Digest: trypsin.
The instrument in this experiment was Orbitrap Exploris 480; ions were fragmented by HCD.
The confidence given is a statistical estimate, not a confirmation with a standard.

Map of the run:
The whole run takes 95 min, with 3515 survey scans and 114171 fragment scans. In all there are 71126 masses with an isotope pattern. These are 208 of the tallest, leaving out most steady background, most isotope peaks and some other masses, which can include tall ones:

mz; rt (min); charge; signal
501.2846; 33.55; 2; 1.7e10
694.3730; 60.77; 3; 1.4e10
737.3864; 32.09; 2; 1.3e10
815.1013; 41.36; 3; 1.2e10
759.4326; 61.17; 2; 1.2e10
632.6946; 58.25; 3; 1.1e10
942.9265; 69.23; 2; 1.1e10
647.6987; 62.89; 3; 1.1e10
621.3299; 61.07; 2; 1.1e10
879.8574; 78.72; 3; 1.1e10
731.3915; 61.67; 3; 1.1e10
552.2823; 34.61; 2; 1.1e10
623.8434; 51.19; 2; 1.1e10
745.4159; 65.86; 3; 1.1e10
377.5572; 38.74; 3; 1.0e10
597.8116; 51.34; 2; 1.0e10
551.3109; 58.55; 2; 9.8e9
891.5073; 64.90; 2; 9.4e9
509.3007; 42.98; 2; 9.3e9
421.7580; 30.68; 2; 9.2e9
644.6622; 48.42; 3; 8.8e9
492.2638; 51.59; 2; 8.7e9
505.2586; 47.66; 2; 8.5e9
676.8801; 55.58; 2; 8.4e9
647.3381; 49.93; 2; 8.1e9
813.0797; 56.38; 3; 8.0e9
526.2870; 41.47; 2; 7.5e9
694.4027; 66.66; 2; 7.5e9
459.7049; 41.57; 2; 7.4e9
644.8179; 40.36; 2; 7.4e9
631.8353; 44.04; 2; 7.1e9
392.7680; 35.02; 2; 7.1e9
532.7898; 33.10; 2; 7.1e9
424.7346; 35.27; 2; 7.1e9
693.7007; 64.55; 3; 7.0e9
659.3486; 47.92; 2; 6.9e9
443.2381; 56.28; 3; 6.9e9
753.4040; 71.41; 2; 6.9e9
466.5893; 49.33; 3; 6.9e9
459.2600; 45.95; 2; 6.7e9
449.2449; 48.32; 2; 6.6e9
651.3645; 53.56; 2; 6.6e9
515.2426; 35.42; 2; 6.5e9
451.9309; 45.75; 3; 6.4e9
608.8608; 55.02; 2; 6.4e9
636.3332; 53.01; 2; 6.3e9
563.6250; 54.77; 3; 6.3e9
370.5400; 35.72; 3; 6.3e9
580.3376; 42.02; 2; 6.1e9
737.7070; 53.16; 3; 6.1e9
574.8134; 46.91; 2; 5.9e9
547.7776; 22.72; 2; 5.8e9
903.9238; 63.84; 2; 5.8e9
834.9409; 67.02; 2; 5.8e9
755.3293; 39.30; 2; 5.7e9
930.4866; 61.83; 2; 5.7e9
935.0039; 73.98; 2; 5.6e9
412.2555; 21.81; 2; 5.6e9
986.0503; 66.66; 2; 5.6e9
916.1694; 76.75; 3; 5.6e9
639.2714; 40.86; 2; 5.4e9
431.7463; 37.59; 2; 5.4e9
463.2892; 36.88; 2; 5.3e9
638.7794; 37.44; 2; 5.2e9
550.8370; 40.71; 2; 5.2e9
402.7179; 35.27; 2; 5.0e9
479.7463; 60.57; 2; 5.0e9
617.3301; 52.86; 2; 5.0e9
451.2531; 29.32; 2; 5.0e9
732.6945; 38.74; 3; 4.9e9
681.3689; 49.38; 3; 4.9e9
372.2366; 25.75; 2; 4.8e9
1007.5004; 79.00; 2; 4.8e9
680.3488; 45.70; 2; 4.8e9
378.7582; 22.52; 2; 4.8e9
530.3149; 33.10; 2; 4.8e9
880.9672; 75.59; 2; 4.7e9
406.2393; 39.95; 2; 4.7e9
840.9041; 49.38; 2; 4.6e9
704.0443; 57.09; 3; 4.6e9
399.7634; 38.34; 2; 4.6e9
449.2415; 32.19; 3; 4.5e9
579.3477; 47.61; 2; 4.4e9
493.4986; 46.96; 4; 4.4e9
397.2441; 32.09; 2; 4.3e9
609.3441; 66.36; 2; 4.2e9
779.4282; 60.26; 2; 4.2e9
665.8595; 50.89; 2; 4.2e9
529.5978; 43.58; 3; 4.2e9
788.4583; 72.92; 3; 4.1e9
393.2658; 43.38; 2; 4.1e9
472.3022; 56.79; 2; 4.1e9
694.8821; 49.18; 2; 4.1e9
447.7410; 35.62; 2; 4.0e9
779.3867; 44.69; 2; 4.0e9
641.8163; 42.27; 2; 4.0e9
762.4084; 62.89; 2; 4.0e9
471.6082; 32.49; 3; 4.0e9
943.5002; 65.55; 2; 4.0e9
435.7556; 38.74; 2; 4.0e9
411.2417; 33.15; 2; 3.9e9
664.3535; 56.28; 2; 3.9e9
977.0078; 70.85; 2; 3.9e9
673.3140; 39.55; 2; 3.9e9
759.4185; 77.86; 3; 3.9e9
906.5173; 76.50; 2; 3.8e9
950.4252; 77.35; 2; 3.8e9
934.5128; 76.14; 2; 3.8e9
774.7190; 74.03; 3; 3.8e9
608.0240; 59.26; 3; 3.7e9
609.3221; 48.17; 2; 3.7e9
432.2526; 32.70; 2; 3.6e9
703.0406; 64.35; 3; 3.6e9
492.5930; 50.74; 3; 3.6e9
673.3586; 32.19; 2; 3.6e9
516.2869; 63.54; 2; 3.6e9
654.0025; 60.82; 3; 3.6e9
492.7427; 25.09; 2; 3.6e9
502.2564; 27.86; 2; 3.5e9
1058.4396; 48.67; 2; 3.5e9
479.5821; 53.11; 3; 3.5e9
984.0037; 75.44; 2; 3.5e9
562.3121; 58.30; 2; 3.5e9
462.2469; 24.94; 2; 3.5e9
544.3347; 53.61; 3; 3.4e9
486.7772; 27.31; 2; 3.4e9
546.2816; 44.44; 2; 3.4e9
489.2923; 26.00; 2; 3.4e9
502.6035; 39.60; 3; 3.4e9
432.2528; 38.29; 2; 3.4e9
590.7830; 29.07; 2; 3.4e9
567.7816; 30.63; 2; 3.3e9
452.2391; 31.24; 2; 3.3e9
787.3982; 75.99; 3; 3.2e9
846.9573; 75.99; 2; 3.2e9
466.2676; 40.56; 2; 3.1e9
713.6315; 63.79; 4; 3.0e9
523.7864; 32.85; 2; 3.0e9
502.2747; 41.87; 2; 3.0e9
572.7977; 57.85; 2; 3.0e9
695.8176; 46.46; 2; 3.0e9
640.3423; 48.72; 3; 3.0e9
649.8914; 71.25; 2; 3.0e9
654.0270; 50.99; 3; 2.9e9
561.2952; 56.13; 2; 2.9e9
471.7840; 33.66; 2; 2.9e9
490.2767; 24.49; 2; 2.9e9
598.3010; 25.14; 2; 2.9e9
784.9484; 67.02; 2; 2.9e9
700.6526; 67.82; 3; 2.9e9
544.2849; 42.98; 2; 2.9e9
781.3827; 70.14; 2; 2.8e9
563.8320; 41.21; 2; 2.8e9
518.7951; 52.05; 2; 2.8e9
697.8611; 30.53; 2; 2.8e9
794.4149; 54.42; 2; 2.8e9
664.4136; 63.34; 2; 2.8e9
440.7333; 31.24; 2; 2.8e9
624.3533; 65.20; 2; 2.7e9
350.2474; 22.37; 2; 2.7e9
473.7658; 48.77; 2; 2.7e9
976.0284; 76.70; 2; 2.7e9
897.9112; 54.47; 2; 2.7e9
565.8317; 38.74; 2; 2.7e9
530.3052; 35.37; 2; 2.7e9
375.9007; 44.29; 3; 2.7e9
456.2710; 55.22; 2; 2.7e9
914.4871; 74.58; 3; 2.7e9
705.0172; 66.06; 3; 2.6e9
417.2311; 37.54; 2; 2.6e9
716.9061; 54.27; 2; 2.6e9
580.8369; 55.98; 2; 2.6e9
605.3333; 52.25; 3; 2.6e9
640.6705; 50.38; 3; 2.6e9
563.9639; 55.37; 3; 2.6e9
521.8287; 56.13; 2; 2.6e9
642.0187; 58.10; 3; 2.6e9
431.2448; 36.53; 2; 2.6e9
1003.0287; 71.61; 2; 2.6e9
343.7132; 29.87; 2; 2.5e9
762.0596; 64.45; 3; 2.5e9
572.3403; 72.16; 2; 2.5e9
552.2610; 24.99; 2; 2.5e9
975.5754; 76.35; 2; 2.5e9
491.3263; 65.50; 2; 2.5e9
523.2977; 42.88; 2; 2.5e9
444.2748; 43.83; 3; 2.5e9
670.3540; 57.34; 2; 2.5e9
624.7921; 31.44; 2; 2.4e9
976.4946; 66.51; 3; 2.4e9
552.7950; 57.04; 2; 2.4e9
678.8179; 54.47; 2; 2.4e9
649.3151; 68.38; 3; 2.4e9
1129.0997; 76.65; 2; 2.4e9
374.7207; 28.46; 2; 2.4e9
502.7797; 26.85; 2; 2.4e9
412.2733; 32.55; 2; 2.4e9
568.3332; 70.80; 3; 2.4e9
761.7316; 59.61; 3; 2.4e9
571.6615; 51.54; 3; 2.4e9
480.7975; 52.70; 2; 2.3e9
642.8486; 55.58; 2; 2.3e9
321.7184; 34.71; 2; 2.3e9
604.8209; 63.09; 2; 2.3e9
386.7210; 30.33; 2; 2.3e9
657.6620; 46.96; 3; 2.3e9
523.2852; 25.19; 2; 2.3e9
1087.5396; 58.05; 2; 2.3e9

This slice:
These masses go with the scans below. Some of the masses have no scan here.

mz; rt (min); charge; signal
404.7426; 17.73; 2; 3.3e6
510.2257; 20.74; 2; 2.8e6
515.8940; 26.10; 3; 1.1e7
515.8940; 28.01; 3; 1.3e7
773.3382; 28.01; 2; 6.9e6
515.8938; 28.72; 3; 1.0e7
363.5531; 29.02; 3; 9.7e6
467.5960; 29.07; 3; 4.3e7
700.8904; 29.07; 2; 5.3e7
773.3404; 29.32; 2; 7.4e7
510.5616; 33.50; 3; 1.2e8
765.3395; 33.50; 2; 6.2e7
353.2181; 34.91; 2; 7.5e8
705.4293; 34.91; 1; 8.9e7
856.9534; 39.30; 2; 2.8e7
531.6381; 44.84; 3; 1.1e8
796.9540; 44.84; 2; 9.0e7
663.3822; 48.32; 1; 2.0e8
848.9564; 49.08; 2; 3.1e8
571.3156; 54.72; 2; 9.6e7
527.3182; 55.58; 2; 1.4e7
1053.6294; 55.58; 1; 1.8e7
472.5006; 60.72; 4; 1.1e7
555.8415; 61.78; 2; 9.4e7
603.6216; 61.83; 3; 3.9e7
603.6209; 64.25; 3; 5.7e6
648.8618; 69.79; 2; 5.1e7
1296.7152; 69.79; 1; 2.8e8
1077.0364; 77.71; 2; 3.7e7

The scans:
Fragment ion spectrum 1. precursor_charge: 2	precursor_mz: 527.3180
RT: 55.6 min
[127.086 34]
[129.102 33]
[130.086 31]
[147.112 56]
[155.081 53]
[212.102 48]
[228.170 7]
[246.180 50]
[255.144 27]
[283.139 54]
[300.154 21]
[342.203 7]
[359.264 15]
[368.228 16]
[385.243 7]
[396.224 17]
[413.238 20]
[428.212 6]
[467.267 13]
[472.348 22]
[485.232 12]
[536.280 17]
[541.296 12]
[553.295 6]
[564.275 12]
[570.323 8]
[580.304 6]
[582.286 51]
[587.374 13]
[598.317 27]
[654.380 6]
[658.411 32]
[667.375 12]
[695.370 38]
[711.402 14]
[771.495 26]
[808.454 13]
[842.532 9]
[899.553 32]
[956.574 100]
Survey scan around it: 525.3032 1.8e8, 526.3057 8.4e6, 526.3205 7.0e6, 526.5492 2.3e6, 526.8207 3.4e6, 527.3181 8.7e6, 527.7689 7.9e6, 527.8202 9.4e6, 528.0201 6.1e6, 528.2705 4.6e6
Putative peptide: PGGALADLIVK [very strong]
Peak identities: 127.086 (a2), 129.102 (y1-H2O), 130.086 (y1-NH3), 147.112 (y1), 155.081 (b2), 212.102 (b3), 228.170 (y2-H2O), 246.180 (y2), 255.144 (a4), 283.139 (b4), 300.154 (internal LAD), 342.203 (internal DLI), 359.264 (y3), 368.228 (a5), 396.224 (b5), 413.238 (internal LADL), 472.348 (y4), 564.275 (b7-H2O), 582.286 (b7), 587.374 (y5), 658.411 (y6), 667.375 (a8), 695.370 (b8), 771.495 (y7), 808.454 (b9), 842.532 (y8), 899.553 (y9), 956.574 (y10)

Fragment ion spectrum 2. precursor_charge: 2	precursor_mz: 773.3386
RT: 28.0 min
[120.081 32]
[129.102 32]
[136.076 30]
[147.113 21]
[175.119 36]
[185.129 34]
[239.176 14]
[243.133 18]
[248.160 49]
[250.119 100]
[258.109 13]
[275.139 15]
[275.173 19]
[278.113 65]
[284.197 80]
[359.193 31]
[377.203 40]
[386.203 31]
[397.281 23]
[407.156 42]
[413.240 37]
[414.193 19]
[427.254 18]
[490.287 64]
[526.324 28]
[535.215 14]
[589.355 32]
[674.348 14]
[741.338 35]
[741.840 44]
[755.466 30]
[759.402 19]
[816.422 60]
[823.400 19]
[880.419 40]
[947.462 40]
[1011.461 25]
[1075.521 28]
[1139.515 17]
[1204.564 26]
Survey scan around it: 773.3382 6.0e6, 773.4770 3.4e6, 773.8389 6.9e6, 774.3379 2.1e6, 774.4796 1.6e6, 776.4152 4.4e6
Putative peptide: NYEQMGPMM(ox)MK(me)R [very weak]; or NYEQMGPM(ox)MMK(me)R [very weak]; or NYEQMGPMMM(ox)K(me)R [very weak]
The doubt is over which residue is modified.
Peak identities (top candidate): 136.076 (imm Y), 175.119 (y1), 250.119 (a2), 278.113 (b2), 407.156 (b3), 535.215 (b4), 741.338 (p-CH4SO 2+), 741.840 (p-CH4SO 2+ isotope), 759.402 (y6-CH4SO), 816.422 (y7-CH4SO), 823.400 (y6), 880.419 (y7), 947.462 (y8-CH4SO), 1011.461 (y8), 1075.521 (y9-CH4SO), 1139.515 (y9), 1204.564 (y10-CH4SO)

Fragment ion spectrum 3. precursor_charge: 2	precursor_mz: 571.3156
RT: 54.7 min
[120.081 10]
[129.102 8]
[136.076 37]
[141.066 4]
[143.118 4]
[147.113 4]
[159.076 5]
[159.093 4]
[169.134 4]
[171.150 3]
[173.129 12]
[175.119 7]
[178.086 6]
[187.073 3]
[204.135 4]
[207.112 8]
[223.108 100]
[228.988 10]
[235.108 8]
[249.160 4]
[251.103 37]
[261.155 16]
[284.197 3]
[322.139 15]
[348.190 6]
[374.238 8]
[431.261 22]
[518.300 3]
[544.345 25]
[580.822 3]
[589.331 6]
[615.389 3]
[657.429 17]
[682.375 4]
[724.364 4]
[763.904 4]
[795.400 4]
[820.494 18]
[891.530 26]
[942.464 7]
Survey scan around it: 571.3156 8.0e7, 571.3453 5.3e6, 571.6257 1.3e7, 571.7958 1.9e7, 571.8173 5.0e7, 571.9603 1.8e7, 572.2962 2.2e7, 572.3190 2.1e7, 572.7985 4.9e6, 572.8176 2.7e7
Putative peptide: SYAYILGLGGK [very strong]
Peak identities: 129.102 (y1-H2O), 136.076 (imm Y), 147.113 (y1), 204.135 (y2), 207.112 (internal YA-CO), 223.108 (a2), 235.108 (internal YA), 251.103 (b2), 261.155 (y3), 284.197 (internal ILG), 322.139 (b3), 348.190 (internal AYI), 374.238 (y4), 431.261 (y5), 544.345 (y6), 657.429 (y7), 820.494 (y8), 891.530 (y9)

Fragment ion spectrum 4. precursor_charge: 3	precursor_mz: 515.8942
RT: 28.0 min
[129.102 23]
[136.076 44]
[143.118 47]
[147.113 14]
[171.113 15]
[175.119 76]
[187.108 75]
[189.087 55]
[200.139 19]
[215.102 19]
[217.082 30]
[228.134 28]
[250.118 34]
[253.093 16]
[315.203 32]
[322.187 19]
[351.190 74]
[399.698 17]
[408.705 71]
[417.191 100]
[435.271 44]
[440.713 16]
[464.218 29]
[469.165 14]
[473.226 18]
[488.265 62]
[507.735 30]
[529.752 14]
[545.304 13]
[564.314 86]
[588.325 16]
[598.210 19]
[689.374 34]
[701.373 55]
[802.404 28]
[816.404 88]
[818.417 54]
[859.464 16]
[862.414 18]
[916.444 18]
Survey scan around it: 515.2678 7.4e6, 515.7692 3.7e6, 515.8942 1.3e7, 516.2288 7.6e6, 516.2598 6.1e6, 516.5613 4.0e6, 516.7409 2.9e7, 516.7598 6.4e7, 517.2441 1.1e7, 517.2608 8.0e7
Putative peptide: not identified

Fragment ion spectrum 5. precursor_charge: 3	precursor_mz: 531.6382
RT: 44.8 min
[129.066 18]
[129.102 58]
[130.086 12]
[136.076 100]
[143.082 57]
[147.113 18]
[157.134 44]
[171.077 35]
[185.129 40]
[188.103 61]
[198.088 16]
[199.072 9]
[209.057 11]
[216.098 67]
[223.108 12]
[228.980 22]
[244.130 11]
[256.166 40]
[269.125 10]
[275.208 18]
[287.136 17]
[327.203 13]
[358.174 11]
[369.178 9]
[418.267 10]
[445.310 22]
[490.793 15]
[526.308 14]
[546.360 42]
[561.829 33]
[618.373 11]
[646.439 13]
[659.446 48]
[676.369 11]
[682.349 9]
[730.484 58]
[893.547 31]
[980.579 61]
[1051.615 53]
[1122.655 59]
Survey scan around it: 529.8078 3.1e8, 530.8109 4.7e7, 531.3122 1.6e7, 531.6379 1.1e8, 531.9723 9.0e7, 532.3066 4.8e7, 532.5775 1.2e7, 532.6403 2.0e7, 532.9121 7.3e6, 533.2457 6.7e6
Putative peptide: NTAAIAASYALTGLKK [very strong]
Peak identities: 129.102 (y1-H2O), 130.086 (y1-NH3), 136.076 (imm Y), 143.082 (internal AA), 147.113 (y1), 157.134 (internal AI-CO), 185.129 (internal AI), 188.103 (a2), 198.088 (b2-H2O), 199.072 (b2-NH3), 216.098 (b2), 244.130 (internal TAA), 256.166 (internal AAI), 269.125 (b3-H2O), 275.208 (y2), 287.136 (b3), 327.203 (internal AAIA), 358.174 (b4), 445.310 (y4), 490.793 (y9 2+), 526.308 (y10 2+), 546.360 (y5), 561.829 (y11 2+), 618.373 (y12 2+), 659.446 (y6), 682.349 (b8-H2O), 730.484 (y7), 893.547 (y8), 980.579 (y9), 1051.615 (y10), 1122.655 (y11)

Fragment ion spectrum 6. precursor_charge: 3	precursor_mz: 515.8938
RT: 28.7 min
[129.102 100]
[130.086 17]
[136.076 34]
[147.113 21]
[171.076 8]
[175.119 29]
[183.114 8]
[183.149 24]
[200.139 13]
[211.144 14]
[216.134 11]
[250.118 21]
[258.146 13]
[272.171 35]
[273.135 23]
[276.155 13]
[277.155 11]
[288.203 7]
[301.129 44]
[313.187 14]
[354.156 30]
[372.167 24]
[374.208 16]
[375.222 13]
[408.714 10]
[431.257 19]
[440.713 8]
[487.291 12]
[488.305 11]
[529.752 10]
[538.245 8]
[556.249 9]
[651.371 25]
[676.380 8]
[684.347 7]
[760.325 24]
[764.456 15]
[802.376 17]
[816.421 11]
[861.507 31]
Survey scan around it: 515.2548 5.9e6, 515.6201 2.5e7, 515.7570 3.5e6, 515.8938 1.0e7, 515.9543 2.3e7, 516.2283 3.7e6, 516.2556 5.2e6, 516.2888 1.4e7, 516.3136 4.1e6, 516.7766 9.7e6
Putative peptide: unidentified

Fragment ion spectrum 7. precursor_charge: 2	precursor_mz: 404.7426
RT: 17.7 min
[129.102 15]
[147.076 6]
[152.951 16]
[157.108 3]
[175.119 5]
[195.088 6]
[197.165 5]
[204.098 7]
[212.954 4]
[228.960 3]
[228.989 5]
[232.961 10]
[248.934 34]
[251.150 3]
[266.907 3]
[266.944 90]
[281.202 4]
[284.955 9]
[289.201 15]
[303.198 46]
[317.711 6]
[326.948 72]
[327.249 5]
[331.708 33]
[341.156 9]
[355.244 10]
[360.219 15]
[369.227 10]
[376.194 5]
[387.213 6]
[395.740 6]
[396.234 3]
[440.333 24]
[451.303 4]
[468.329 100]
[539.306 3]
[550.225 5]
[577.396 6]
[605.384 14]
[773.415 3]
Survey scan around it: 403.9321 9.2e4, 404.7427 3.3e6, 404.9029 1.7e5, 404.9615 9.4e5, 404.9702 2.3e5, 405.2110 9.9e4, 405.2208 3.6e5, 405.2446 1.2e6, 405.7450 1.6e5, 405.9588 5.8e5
Putative peptide: RVVLHGGA [very strong]
Peak identities: 147.076 (y2), 195.088 (internal HG), 204.098 (y3), 251.150 (internal LH), 303.198 (b5 2+), 327.249 (a3), 331.708 (b6 2+), 341.156 (y4), 355.244 (b3), 360.219 (b7 2+), 395.740 (p-H2O 2+), 396.234 (p-NH3 2+), 440.333 (a4), 451.303 (b4-NH3), 468.329 (b4), 577.396 (a5), 605.384 (b5)

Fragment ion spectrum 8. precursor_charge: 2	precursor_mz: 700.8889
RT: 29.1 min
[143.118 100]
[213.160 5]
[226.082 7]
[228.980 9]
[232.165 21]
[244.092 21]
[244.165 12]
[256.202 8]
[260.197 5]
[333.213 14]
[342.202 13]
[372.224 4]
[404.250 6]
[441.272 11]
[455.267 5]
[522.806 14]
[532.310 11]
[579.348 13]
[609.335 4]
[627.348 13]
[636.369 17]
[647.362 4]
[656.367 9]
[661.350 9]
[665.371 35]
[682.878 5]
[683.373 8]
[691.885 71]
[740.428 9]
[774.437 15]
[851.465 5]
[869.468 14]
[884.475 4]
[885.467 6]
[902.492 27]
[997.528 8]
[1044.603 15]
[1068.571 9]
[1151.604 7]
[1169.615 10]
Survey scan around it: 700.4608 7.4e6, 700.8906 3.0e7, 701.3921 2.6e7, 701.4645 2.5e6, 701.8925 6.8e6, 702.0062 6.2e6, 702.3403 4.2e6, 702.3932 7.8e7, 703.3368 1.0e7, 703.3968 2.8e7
Putative peptide: ENLK(me)QLEQATK(me)A [strong]
Peak identities: 226.082 (b2-H2O), 232.165 (y2), 244.092 (b2), 244.165 (internal TK(me)), 256.202 (internal LK(me)), 333.213 (y3), 404.250 (y4), 522.806 (y9 2+), 532.310 (y5), 579.348 (y10 2+), 609.335 (b5-H2O), 627.348 (b5), 636.369 (y11 2+), 647.362 (b11-H2O 2+), 656.367 (b11 2+), 661.350 (y6), 691.885 (p-H2O 2+), 740.428 (b6), 774.437 (y7), 851.465 (b7-H2O), 869.468 (b7), 884.475 (y8-H2O), 885.467 (y8-NH3), 902.492 (y8), 997.528 (b8), 1044.603 (y9), 1068.571 (b9), 1151.604 (b10-H2O), 1169.615 (b10)

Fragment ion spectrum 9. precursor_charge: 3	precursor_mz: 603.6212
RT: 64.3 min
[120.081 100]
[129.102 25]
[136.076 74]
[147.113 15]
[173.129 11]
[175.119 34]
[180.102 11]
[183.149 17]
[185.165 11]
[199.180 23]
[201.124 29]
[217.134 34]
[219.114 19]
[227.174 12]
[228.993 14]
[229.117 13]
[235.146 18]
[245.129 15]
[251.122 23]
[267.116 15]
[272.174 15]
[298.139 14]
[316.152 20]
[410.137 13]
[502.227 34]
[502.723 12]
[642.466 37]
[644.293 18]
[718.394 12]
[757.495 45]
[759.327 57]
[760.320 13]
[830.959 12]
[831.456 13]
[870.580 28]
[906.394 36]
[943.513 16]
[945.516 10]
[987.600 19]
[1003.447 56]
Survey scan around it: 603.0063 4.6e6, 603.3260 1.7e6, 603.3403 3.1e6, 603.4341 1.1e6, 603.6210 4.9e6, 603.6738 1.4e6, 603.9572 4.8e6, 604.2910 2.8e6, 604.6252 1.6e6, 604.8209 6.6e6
Putative peptide: MFDSILVPFDGSEHSK [strong]
Peak identities: 120.081 (imm F), 129.102 (y1-H2O), 147.113 (y1), 251.122 (a2), 298.139 (internal DSI-H2O), 316.152 (internal DSI), 502.227 (y9 2+), 644.293 (y6), 759.327 (y7), 906.394 (y8), 1003.447 (y9)

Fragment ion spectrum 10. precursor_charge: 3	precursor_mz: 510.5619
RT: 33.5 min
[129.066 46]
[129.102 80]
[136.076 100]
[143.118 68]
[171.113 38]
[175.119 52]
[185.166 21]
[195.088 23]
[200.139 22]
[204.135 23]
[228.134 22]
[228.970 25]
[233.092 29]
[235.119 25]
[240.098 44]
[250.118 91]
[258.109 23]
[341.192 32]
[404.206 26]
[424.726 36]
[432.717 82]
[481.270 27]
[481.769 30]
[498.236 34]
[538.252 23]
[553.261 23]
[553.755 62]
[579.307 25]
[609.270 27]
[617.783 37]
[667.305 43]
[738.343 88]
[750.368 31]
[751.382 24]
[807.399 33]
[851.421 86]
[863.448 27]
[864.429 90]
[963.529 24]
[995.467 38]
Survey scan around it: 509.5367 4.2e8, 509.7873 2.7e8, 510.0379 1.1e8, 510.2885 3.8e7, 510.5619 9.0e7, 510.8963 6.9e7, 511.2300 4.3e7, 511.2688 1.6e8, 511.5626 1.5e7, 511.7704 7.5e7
Putative peptide: NYEQMGPMMMK(me)R [very weak]
Peak identities: 136.076 (imm Y), 175.119 (y1), 250.118 (a2), 404.206 (y6 2+), 432.717 (y7 2+), 498.236 (y8 2+), 553.755 (y9-NH3 2+), 579.307 (y4), 617.783 (y10-H2O 2+), 807.399 (y6), 864.429 (y7), 995.467 (y8)

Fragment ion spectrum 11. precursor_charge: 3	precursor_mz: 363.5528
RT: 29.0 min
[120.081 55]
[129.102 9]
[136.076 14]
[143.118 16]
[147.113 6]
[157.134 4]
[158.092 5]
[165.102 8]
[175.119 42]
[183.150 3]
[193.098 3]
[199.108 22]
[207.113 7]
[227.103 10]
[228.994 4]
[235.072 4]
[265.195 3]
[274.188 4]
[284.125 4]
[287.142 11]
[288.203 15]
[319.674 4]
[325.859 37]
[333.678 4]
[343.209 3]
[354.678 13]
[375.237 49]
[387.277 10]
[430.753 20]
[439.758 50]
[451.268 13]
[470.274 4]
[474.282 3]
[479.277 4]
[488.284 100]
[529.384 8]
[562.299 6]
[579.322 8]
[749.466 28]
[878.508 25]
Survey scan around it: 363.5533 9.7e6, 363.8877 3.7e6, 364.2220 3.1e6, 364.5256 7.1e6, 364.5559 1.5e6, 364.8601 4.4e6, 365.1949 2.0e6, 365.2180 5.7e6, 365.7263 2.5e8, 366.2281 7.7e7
Putative peptide: LPEGYK(me)LVR [strong]
Peak identities: 136.076 (imm Y), 158.092 (y1-NH3), 175.119 (y1), 183.150 (a2), 199.108 (internal PE-CO), 227.103 (internal PE), 265.195 (y4 2+), 274.188 (y2), 284.125 (internal PEG), 325.859 (y8 3+), 375.237 (y6 2+), 430.753 (y7-H2O 2+), 439.758 (y7 2+), 479.277 (y8-H2O 2+), 488.284 (y8 2+), 529.384 (y4), 749.466 (y6), 878.508 (y7)

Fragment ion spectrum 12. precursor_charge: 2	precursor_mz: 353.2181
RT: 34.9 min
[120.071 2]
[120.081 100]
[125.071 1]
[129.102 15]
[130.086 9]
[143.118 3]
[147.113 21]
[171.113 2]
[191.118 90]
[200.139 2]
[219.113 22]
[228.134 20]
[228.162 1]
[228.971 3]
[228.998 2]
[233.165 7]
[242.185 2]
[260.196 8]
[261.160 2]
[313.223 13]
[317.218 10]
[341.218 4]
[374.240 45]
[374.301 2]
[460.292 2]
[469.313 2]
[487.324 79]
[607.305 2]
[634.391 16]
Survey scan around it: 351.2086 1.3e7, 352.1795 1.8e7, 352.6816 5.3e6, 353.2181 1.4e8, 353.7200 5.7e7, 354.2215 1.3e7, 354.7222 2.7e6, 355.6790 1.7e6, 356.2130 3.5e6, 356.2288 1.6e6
Putative peptide: AFLGGLK [very strong]
Peak identities: 120.081 (imm F), 129.102 (y1-H2O), 130.086 (y1-NH3), 143.118 (internal LG-CO), 147.113 (y1), 171.113 (internal LG), 191.118 (a2), 219.113 (b2), 228.134 (internal LGG), 233.165 (internal FL-CO), 242.185 (y2-H2O), 260.196 (y2), 261.160 (internal FL), 317.218 (y3), 341.218 (internal LGGL), 374.240 (y4), 487.324 (y5), 634.391 (y6)

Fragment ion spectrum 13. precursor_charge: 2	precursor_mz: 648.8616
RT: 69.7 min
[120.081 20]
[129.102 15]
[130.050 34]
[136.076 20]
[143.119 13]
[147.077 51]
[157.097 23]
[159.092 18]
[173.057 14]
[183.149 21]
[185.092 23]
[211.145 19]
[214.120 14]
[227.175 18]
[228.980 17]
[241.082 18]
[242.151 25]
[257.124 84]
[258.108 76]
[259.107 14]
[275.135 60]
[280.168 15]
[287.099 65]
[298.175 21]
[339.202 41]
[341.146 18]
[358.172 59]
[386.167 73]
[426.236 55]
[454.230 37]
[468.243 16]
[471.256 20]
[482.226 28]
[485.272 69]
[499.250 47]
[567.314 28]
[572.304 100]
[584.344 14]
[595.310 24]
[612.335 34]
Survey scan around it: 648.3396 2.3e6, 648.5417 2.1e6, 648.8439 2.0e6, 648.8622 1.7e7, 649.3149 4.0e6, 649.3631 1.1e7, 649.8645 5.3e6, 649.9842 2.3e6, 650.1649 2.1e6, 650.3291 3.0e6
Putative peptide: GDNVILISPIQQ [very strong]
Peak identities: 130.050 (y1-NH3), 147.077 (y1), 157.097 (internal SP-CO), 173.057 (b2), 183.149 (internal PI-CO), 185.092 (internal SP), 211.145 (internal PI), 214.120 (internal NV), 227.175 (internal IL), 242.151 (internal IQ), 257.124 (y2-H2O), 258.108 (y2-NH3), 259.107 (a3), 275.135 (y2), 280.168 (internal ISP-H2O), 287.099 (b3), 298.175 (internal ISP), 339.202 (internal PIQ), 358.172 (a4), 386.167 (b4), 426.236 (internal SPIQ), 468.243 (y4-NH3), 471.256 (a5), 482.226 (b5-NH3), 485.272 (y4), 499.250 (b5), 572.304 (y5), 584.344 (a6), 595.310 (b6-NH3), 612.335 (b6)

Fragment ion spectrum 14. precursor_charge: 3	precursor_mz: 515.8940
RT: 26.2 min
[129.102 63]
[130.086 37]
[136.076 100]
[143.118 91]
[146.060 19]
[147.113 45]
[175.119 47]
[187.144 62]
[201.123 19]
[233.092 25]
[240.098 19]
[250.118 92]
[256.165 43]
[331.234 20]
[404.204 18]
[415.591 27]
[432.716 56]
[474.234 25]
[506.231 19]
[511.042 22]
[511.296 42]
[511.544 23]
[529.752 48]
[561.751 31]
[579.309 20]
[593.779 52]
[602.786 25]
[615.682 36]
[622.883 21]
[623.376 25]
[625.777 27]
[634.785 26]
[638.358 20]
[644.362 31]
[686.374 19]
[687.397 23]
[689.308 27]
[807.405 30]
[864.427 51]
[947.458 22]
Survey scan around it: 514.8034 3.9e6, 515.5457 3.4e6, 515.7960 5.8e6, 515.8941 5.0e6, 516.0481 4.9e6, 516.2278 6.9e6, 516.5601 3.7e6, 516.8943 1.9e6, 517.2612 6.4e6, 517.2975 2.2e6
Putative peptide: NYEQM(ox)GPMMMK(me)R [strong]
Peak identities: 136.076 (imm Y), 175.119 (y1), 250.118 (a2), 404.204 (y6 2+), 432.716 (y7 2+), 474.234 (y8-CH4SO 2+), 506.231 (y8 2+), 561.751 (y9-NH3 2+), 579.309 (y4), 602.786 (y10-CH4SO 2+), 625.777 (y10-H2O 2+), 634.785 (y10 2+), 807.405 (y6), 864.427 (y7), 947.458 (y8-CH4SO)

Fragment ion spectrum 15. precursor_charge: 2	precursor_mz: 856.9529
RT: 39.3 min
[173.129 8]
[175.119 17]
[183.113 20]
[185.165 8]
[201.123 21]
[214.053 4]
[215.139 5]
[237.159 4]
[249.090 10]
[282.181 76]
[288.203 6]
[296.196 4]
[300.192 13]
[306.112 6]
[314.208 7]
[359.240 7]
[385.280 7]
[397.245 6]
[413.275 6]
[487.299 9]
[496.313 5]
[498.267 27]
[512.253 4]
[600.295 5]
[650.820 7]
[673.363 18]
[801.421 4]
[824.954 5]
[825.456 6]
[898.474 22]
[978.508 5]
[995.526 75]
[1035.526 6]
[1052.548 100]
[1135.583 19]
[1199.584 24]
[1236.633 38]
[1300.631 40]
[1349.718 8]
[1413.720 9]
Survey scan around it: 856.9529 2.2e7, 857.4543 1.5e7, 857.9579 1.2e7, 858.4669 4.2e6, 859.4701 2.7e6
Putative peptide: VTVITM(ox)GPPQGEQALR [very strong]
Peak identities: 173.129 (a2), 175.119 (y1), 183.113 (b2-H2O), 201.123 (b2), 215.139 (internal IT), 249.090 (internal TM(ox)), 282.181 (b3-H2O), 288.203 (y2), 296.196 (internal TVI-H2O), 300.192 (b3), 306.112 (internal TM(ox)G), 314.208 (internal TVI), 359.240 (y3), 385.280 (a4), 413.275 (b4), 487.299 (y4), 496.313 (b5-H2O), 498.267 (y9 2+), 600.295 (y11 2+), 650.820 (y12 2+), 673.363 (y6), 801.421 (y7), 824.954 (p-CH4SO 2+), 825.456 (p-CH4SO 2+ isotope), 898.474 (y8), 978.508 (y9-NH3), 995.526 (y9), 1035.526 (y10-NH3), 1052.548 (y10), 1135.583 (y11-CH4SO), 1199.584 (y11), 1236.633 (y12-CH4SO), 1300.631 (y12), 1349.718 (y13-CH4SO), 1413.720 (y13)

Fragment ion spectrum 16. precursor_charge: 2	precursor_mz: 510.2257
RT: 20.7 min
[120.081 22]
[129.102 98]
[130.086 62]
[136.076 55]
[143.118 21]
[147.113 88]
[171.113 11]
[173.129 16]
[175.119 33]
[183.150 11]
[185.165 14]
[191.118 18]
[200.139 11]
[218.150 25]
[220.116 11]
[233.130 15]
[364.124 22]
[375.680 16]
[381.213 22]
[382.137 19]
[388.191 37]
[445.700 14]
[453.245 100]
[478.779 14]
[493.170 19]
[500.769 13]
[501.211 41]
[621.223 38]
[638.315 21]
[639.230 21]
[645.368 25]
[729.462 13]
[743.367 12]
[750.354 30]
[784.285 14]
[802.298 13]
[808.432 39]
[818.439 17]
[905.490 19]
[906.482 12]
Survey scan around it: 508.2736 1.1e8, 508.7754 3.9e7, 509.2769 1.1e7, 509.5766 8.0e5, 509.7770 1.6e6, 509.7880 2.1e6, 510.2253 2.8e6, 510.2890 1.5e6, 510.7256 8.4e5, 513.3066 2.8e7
Putative peptide: EDHEQYAK [very strong]
Peak identities: 129.102 (y1-H2O), 130.086 (y1-NH3), 136.076 (imm Y), 147.113 (y1), 200.139 (y2-H2O), 218.150 (y2), 364.124 (b3-H2O), 381.213 (y3), 382.137 (b3), 388.191 (y6 2+), 445.700 (y7 2+), 493.170 (b4-H2O), 501.211 (p-H2O 2+), 621.223 (b5-H2O), 638.315 (y5), 639.230 (b5), 784.285 (b6-H2O), 802.298 (b6)

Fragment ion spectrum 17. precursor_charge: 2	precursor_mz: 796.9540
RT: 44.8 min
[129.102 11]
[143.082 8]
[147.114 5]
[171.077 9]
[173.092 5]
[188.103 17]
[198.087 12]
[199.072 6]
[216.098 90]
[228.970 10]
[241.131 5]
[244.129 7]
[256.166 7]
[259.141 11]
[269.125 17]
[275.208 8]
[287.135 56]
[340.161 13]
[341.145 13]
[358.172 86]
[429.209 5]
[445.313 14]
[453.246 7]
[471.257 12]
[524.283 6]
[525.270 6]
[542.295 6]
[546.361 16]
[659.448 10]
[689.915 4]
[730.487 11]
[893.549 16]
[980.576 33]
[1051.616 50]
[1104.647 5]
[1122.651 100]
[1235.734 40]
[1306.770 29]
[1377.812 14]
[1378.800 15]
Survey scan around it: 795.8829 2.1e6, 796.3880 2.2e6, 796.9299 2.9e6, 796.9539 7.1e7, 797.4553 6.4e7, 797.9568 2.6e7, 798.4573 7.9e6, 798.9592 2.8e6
Same neutral mass as scan 5, at another charge and at about the same time. Shared peaks include scan 5's y4, y5, y6, y7, y8, y9, y10 and y11.
Putative peptide: NTAAIAASYALTGLKK [very strong]
Peak identities: 129.102 (y1-H2O), 143.082 (internal AA), 147.114 (y1), 173.092 (internal TA), 188.103 (a2), 198.087 (b2-H2O), 199.072 (b2-NH3), 216.098 (b2), 244.129 (internal TAA), 256.166 (internal AAI), 259.141 (a3), 269.125 (b3-H2O), 275.208 (y2), 287.135 (b3), 340.161 (b4-H2O), 341.145 (b4-NH3), 358.172 (b4), 445.313 (y4), 453.246 (b5-H2O), 471.257 (b5), 524.283 (b6-H2O), 525.270 (b6-NH3), 542.295 (b6), 546.361 (y5), 659.448 (y6), 730.487 (y7), 893.549 (y8), 980.576 (y9), 1051.616 (y10), 1104.647 (y11-H2O), 1122.651 (y11), 1235.734 (y12), 1306.770 (y13), 1377.812 (y14)

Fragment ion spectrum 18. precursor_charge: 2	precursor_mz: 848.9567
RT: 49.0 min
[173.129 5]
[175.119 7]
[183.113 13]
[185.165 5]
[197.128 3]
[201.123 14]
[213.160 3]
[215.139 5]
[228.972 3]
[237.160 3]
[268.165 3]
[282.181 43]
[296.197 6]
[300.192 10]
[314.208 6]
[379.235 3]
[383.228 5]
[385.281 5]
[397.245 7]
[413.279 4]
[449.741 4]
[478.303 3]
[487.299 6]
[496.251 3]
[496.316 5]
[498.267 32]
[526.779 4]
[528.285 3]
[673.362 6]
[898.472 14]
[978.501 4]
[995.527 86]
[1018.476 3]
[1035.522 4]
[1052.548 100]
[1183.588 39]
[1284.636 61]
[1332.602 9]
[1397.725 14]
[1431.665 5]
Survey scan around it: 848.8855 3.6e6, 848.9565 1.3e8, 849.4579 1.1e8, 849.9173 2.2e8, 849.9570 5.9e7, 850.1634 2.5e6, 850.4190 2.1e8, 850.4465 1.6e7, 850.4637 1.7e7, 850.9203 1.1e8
Against scan 15, the neutral mass is about 15.99 Da lighter. Shared peaks include that scan's b4, y1, y4, y6, y8, y9, y9 2+ and y10. Shifted by that mass: that scan's y11 to 1183.588, y12 to 1284.636, y13 to 1397.725.
Putative peptide: VTVITMGPPQGEQALR [very strong]
Peak identities: 173.129 (a2), 175.119 (y1), 183.113 (b2-H2O), 185.165 (internal VI-CO), 197.128 (internal IT-H2O), 201.123 (b2), 213.160 (internal VI), 215.139 (internal IT), 282.181 (b3-H2O), 296.197 (internal TVI-H2O), 300.192 (b3), 314.208 (internal TVI), 385.281 (a4), 413.279 (b4), 449.741 (y8 2+), 487.299 (y4), 496.316 (b5-H2O), 498.267 (y9 2+), 526.779 (y10 2+), 673.362 (y6), 898.472 (y8), 978.501 (y9-NH3), 995.527 (y9), 1035.522 (y10-NH3), 1052.548 (y10), 1183.588 (y11), 1284.636 (y12), 1397.725 (y13)

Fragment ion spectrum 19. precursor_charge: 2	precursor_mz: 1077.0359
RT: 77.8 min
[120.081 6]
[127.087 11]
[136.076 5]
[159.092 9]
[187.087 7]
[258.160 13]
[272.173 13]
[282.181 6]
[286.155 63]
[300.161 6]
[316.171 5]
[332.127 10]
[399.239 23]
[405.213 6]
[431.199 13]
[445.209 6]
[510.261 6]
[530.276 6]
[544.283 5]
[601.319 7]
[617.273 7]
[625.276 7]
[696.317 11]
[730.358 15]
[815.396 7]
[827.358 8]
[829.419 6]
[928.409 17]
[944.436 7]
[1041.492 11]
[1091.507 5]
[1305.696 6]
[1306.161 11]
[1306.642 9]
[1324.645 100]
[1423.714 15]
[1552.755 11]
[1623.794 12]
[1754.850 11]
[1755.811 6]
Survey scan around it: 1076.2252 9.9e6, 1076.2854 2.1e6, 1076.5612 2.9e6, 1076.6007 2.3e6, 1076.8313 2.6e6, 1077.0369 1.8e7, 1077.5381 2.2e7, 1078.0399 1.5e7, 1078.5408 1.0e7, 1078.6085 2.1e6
Putative peptide: VWIMAEVPSVITMADEFSK [very strong]
Peak identities: 120.081 (imm F), 159.092 (imm W), 258.160 (a2), 286.155 (b2), 316.171 (internal IMA), 332.127 (internal MAE), 399.239 (b3), 431.199 (internal MAEV), 445.209 (internal IMAE), 510.261 (y4), 530.276 (b4), 601.319 (b5), 625.276 (y5), 696.317 (y6), 730.358 (b6), 827.358 (y7), 829.419 (b7), 928.409 (y8), 1041.492 (y9), 1306.642 (y12-H2O), 1324.645 (y12), 1423.714 (y13), 1552.755 (y14), 1623.794 (y15), 1754.850 (y16)

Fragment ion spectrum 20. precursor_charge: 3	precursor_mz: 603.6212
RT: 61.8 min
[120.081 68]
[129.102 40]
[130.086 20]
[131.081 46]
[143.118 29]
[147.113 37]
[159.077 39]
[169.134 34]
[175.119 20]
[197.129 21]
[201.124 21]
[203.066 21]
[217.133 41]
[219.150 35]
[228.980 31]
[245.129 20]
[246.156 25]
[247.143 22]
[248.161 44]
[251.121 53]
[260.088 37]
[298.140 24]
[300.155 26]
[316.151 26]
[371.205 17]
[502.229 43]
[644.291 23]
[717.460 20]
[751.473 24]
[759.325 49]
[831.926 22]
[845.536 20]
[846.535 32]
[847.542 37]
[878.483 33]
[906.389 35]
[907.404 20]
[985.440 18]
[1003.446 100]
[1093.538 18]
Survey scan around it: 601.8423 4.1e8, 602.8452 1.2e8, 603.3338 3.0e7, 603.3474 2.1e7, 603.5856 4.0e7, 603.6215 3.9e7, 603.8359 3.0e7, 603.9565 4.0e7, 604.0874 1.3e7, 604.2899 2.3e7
Same precursor as scan 9, but 2 min earlier. Recurring here: scan 9's y1, y6, y7, y8, y9 and y9 2+.
Putative peptide: MFDSILVPFDGSEHSK [strong]
Peak identities: 120.081 (imm F), 129.102 (y1-H2O), 130.086 (y1-NH3), 147.113 (y1), 251.121 (a2), 260.088 (internal DGS), 298.140 (internal DSI-H2O), 316.151 (internal DSI), 371.205 (y3), 502.229 (y9 2+), 644.291 (y6), 759.325 (y7), 906.389 (y8), 985.440 (y9-H2O), 1003.446 (y9)

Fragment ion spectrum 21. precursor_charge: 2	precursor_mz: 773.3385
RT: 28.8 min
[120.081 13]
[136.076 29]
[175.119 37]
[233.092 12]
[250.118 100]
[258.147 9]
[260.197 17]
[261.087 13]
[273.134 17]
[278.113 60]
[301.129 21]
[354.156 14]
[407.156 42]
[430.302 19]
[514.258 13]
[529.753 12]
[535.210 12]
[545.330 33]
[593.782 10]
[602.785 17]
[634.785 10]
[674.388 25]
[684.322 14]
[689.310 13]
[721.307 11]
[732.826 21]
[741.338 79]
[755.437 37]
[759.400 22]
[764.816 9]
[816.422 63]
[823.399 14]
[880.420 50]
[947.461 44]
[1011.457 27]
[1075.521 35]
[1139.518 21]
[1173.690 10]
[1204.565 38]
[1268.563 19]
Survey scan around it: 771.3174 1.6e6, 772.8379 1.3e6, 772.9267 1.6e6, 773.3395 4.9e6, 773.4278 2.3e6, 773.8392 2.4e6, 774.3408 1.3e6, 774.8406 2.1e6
Putative peptide: NYEQMGPMM(ox)MK(me)R [very weak]; or NYEQMGPM(ox)MMK(me)R [very weak]; or NYEQMGPMMM(ox)K(me)R [very weak]
The doubt is over which residue is modified.
Peak identities (top candidate): 136.076 (imm Y), 175.119 (y1), 250.118 (a2), 261.087 (b2-NH3), 278.113 (b2), 407.156 (b3), 535.210 (b4), 602.785 (y10-CH4SO 2+), 634.785 (y10 2+), 741.338 (p-CH4SO 2+), 759.400 (y6-CH4SO), 816.422 (y7-CH4SO), 823.399 (y6), 880.420 (y7), 947.461 (y8-CH4SO), 1011.457 (y8), 1075.521 (y9-CH4SO), 1139.518 (y9), 1204.565 (y10-CH4SO), 1268.563 (y10)

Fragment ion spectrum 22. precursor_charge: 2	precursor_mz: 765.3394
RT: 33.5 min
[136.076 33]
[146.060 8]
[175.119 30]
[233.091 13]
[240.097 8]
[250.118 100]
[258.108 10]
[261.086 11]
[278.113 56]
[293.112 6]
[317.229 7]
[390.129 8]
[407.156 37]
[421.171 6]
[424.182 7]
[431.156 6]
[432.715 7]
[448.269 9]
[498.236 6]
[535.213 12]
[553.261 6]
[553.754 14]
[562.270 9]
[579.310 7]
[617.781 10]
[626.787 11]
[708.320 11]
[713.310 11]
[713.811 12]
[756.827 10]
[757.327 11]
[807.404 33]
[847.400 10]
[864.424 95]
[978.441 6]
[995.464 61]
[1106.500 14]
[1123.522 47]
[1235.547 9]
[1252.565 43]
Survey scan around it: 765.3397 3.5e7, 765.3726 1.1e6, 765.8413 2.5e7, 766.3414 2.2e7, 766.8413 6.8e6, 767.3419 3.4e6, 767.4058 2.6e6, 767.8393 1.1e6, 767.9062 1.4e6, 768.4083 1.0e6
Against scan 14, the neutral mass is about 16.00 Da lighter. The peaks in common include scan 14's y1, y4, y6, y7 and y7 2+. Moved by the same mass, divided by the ion's charge: that scan's y8 2+ to 498.236, y10 2+ to 626.787.
Putative peptide: NYEQMGPMMMK(me)R [strong]
Peak identities: 136.076 (imm Y), 175.119 (y1), 240.097 (internal EQ-H2O), 250.118 (a2), 258.108 (internal EQ), 261.086 (b2-NH3), 278.113 (b2), 293.112 (internal YE), 317.229 (y2), 390.129 (b3-NH3), 407.156 (b3), 421.171 (internal YEQ), 432.715 (y7 2+), 448.269 (y3), 498.236 (y8 2+), 535.213 (b4), 553.754 (y9-NH3 2+), 562.270 (y9 2+), 579.310 (y4), 617.781 (y10-H2O 2+), 626.787 (y10 2+), 708.320 (y11 2+), 756.827 (p-NH3 2+), 757.327 (p-NH3 2+ isotope), 807.404 (y6), 847.400 (y7-NH3), 864.424 (y7), 978.441 (y8-NH3), 995.464 (y8), 1106.500 (y9-NH3), 1123.522 (y9), 1235.547 (y10-NH3), 1252.565 (y10)

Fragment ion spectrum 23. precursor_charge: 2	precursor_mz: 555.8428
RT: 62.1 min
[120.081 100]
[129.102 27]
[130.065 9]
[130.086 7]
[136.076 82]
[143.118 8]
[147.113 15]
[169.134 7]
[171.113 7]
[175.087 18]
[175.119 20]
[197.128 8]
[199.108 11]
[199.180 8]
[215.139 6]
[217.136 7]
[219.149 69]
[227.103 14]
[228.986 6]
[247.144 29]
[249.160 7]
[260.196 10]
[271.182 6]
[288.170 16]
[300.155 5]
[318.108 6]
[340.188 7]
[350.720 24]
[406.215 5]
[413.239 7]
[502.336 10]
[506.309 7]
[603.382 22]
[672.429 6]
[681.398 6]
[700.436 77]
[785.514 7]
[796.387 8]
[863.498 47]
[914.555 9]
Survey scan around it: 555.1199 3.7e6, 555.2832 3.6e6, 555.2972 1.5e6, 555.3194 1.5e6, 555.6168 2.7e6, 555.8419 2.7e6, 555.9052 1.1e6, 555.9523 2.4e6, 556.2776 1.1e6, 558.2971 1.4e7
Putative peptide: VPEILALDIK [strong]
Peak identities: 129.102 (y1-H2O), 130.086 (y1-NH3), 147.113 (y1), 169.134 (a2), 197.128 (b2), 260.196 (y2), 506.309 (y9 2+), 672.429 (y6), 785.514 (y7), 914.555 (y8)

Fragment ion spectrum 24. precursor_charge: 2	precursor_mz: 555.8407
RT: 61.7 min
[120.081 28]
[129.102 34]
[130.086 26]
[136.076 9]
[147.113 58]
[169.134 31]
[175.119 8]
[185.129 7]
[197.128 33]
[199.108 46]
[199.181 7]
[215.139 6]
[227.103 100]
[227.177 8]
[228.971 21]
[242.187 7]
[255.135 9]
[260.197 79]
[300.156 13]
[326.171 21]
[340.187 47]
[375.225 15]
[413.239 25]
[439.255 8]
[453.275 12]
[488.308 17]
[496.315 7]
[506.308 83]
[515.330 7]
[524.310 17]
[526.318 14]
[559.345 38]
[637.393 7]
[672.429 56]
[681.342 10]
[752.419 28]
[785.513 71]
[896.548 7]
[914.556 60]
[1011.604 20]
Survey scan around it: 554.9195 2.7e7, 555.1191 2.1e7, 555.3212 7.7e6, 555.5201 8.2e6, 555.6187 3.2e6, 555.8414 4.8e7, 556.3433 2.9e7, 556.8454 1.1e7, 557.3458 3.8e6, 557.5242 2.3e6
Same precursor as scan 23 and at about the same time. Shared peaks include scan 23's b2, y1, y2, y6, y7, y8 and y9 2+.
Putative peptide: VPEILALDIK [very strong]
Peak identities: 129.102 (y1-H2O), 130.086 (y1-NH3), 147.113 (y1), 169.134 (a2), 185.129 (internal LA), 197.128 (b2), 199.108 (internal PE-CO), 199.181 (internal IL-CO), 227.103 (internal PE), 227.177 (internal IL), 242.187 (y2-H2O), 260.197 (y2), 300.156 (internal ALD), 326.171 (b3), 340.187 (internal PEI), 375.225 (y3), 413.239 (internal LALD), 439.255 (b4), 488.308 (y4), 506.308 (y9 2+), 524.310 (internal PEILA), 559.345 (y5), 637.393 (internal PEILAL), 672.429 (y6), 785.513 (y7), 896.548 (y8-H2O), 914.556 (y8), 1011.604 (y9)

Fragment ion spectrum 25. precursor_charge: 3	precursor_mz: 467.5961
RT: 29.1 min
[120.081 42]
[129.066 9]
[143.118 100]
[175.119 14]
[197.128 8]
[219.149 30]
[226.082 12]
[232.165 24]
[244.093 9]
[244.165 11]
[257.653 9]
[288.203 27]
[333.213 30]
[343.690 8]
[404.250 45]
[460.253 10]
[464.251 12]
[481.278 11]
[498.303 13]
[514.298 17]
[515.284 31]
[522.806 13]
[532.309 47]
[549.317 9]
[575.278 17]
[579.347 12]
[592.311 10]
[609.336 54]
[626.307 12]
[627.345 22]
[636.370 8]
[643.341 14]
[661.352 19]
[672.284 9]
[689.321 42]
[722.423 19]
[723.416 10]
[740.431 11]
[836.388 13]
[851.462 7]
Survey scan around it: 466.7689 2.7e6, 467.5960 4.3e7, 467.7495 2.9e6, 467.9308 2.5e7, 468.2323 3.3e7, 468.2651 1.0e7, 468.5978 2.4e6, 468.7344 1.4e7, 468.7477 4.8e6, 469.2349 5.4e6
The same neutral mass as scan 8, in a different charge state and at about the same time. Shared peaks include that scan's y2, y3, y4, y5, y6, y9 2+, y10 2+ and y11 2+.
Putative peptide: ENLK(me)QLEQATK(me)A [strong]
Peak identities: 226.082 (b2-H2O), 232.165 (y2), 244.093 (b2), 244.165 (internal TK(me)), 257.653 (y5-H2O 2+), 333.213 (y3), 404.250 (y4), 481.278 (b4-H2O), 498.303 (internal NLK(me)Q), 514.298 (y5-H2O), 515.284 (y5-NH3), 522.806 (y9 2+), 532.309 (y5), 579.347 (y10 2+), 609.336 (b5-H2O), 627.345 (b5), 636.370 (y11 2+), 643.341 (y6-H2O), 661.352 (y6), 722.423 (b6-H2O), 740.431 (b6), 851.462 (b7-H2O)

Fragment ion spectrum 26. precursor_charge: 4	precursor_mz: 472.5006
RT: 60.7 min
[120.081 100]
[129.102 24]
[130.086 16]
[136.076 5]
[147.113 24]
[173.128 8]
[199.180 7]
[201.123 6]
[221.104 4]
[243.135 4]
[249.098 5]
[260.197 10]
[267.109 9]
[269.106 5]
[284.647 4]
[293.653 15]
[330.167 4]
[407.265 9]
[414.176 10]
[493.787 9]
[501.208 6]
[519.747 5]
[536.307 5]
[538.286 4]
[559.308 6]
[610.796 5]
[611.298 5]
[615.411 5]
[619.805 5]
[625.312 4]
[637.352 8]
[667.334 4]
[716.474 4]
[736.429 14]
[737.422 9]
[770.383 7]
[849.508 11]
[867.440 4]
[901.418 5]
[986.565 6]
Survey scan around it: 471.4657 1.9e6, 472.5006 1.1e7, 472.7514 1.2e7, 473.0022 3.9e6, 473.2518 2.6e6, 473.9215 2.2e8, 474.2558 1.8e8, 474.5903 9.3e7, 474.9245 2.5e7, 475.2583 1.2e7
Putative peptide: FEHSLGVMHLSLEFLK [very strong]
Peak identities: 120.081 (imm F), 129.102 (y1-H2O), 130.086 (y1-NH3), 147.113 (y1), 173.128 (internal SL-CO), 201.123 (internal SL), 243.135 (internal LE), 249.098 (internal EH-H2O), 260.197 (y2), 267.109 (internal EH), 269.106 (internal MH), 330.167 (internal SLE), 407.265 (y3), 414.176 (b3), 493.787 (y8 2+), 501.208 (b4), 519.747 (b9 2+), 536.307 (y4), 559.308 (y9 2+), 610.796 (b11-H2O 2+), 611.298 (b11-H2O 2+ isotope), 619.805 (b11 2+), 637.352 (y11 2+), 667.334 (b12-H2O 2+), 736.429 (y6), 770.383 (b7), 849.508 (y7), 901.418 (b8), 986.565 (y8)

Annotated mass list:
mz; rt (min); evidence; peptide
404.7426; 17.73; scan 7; RVVLHGGA
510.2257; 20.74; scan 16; EDHEQYAK
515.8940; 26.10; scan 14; NYEQM(ox)GPMMMK(me)R
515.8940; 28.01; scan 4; unassigned
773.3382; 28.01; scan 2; NYEQMGPMM(ox)MK(me)R (site uncertain)
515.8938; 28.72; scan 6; unassigned
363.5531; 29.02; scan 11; LPEGYK(me)LVR
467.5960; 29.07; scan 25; ENLK(me)QLEQATK(me)A
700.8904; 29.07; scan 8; ENLK(me)QLEQATK(me)A
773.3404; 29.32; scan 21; NYEQMGPMM(ox)MK(me)R (site uncertain)
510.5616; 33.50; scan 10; NYEQMGPMMMK(me)R (only a guess)
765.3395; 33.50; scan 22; NYEQMGPMMMK(me)R
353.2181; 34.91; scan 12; AFLGGLK
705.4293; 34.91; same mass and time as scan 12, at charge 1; AFLGGLK
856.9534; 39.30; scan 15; VTVITM(ox)GPPQGEQALR
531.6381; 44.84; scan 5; NTAAIAASYALTGLKK
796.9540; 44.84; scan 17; NTAAIAASYALTGLKK
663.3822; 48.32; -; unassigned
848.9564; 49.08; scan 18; VTVITMGPPQGEQALR
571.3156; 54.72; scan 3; SYAYILGLGGK
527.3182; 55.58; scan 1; PGGALADLIVK
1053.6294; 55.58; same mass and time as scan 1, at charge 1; PGGALADLIVK
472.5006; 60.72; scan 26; FEHSLGVMHLSLEFLK
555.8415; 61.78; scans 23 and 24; VPEILALDIK
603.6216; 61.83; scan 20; MFDSILVPFDGSEHSK
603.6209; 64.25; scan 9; MFDSILVPFDGSEHSK
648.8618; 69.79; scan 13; GDNVILISPIQQ
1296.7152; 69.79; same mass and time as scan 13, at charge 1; GDNVILISPIQQ
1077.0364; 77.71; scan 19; VWIMAEVPSVITMADEFSK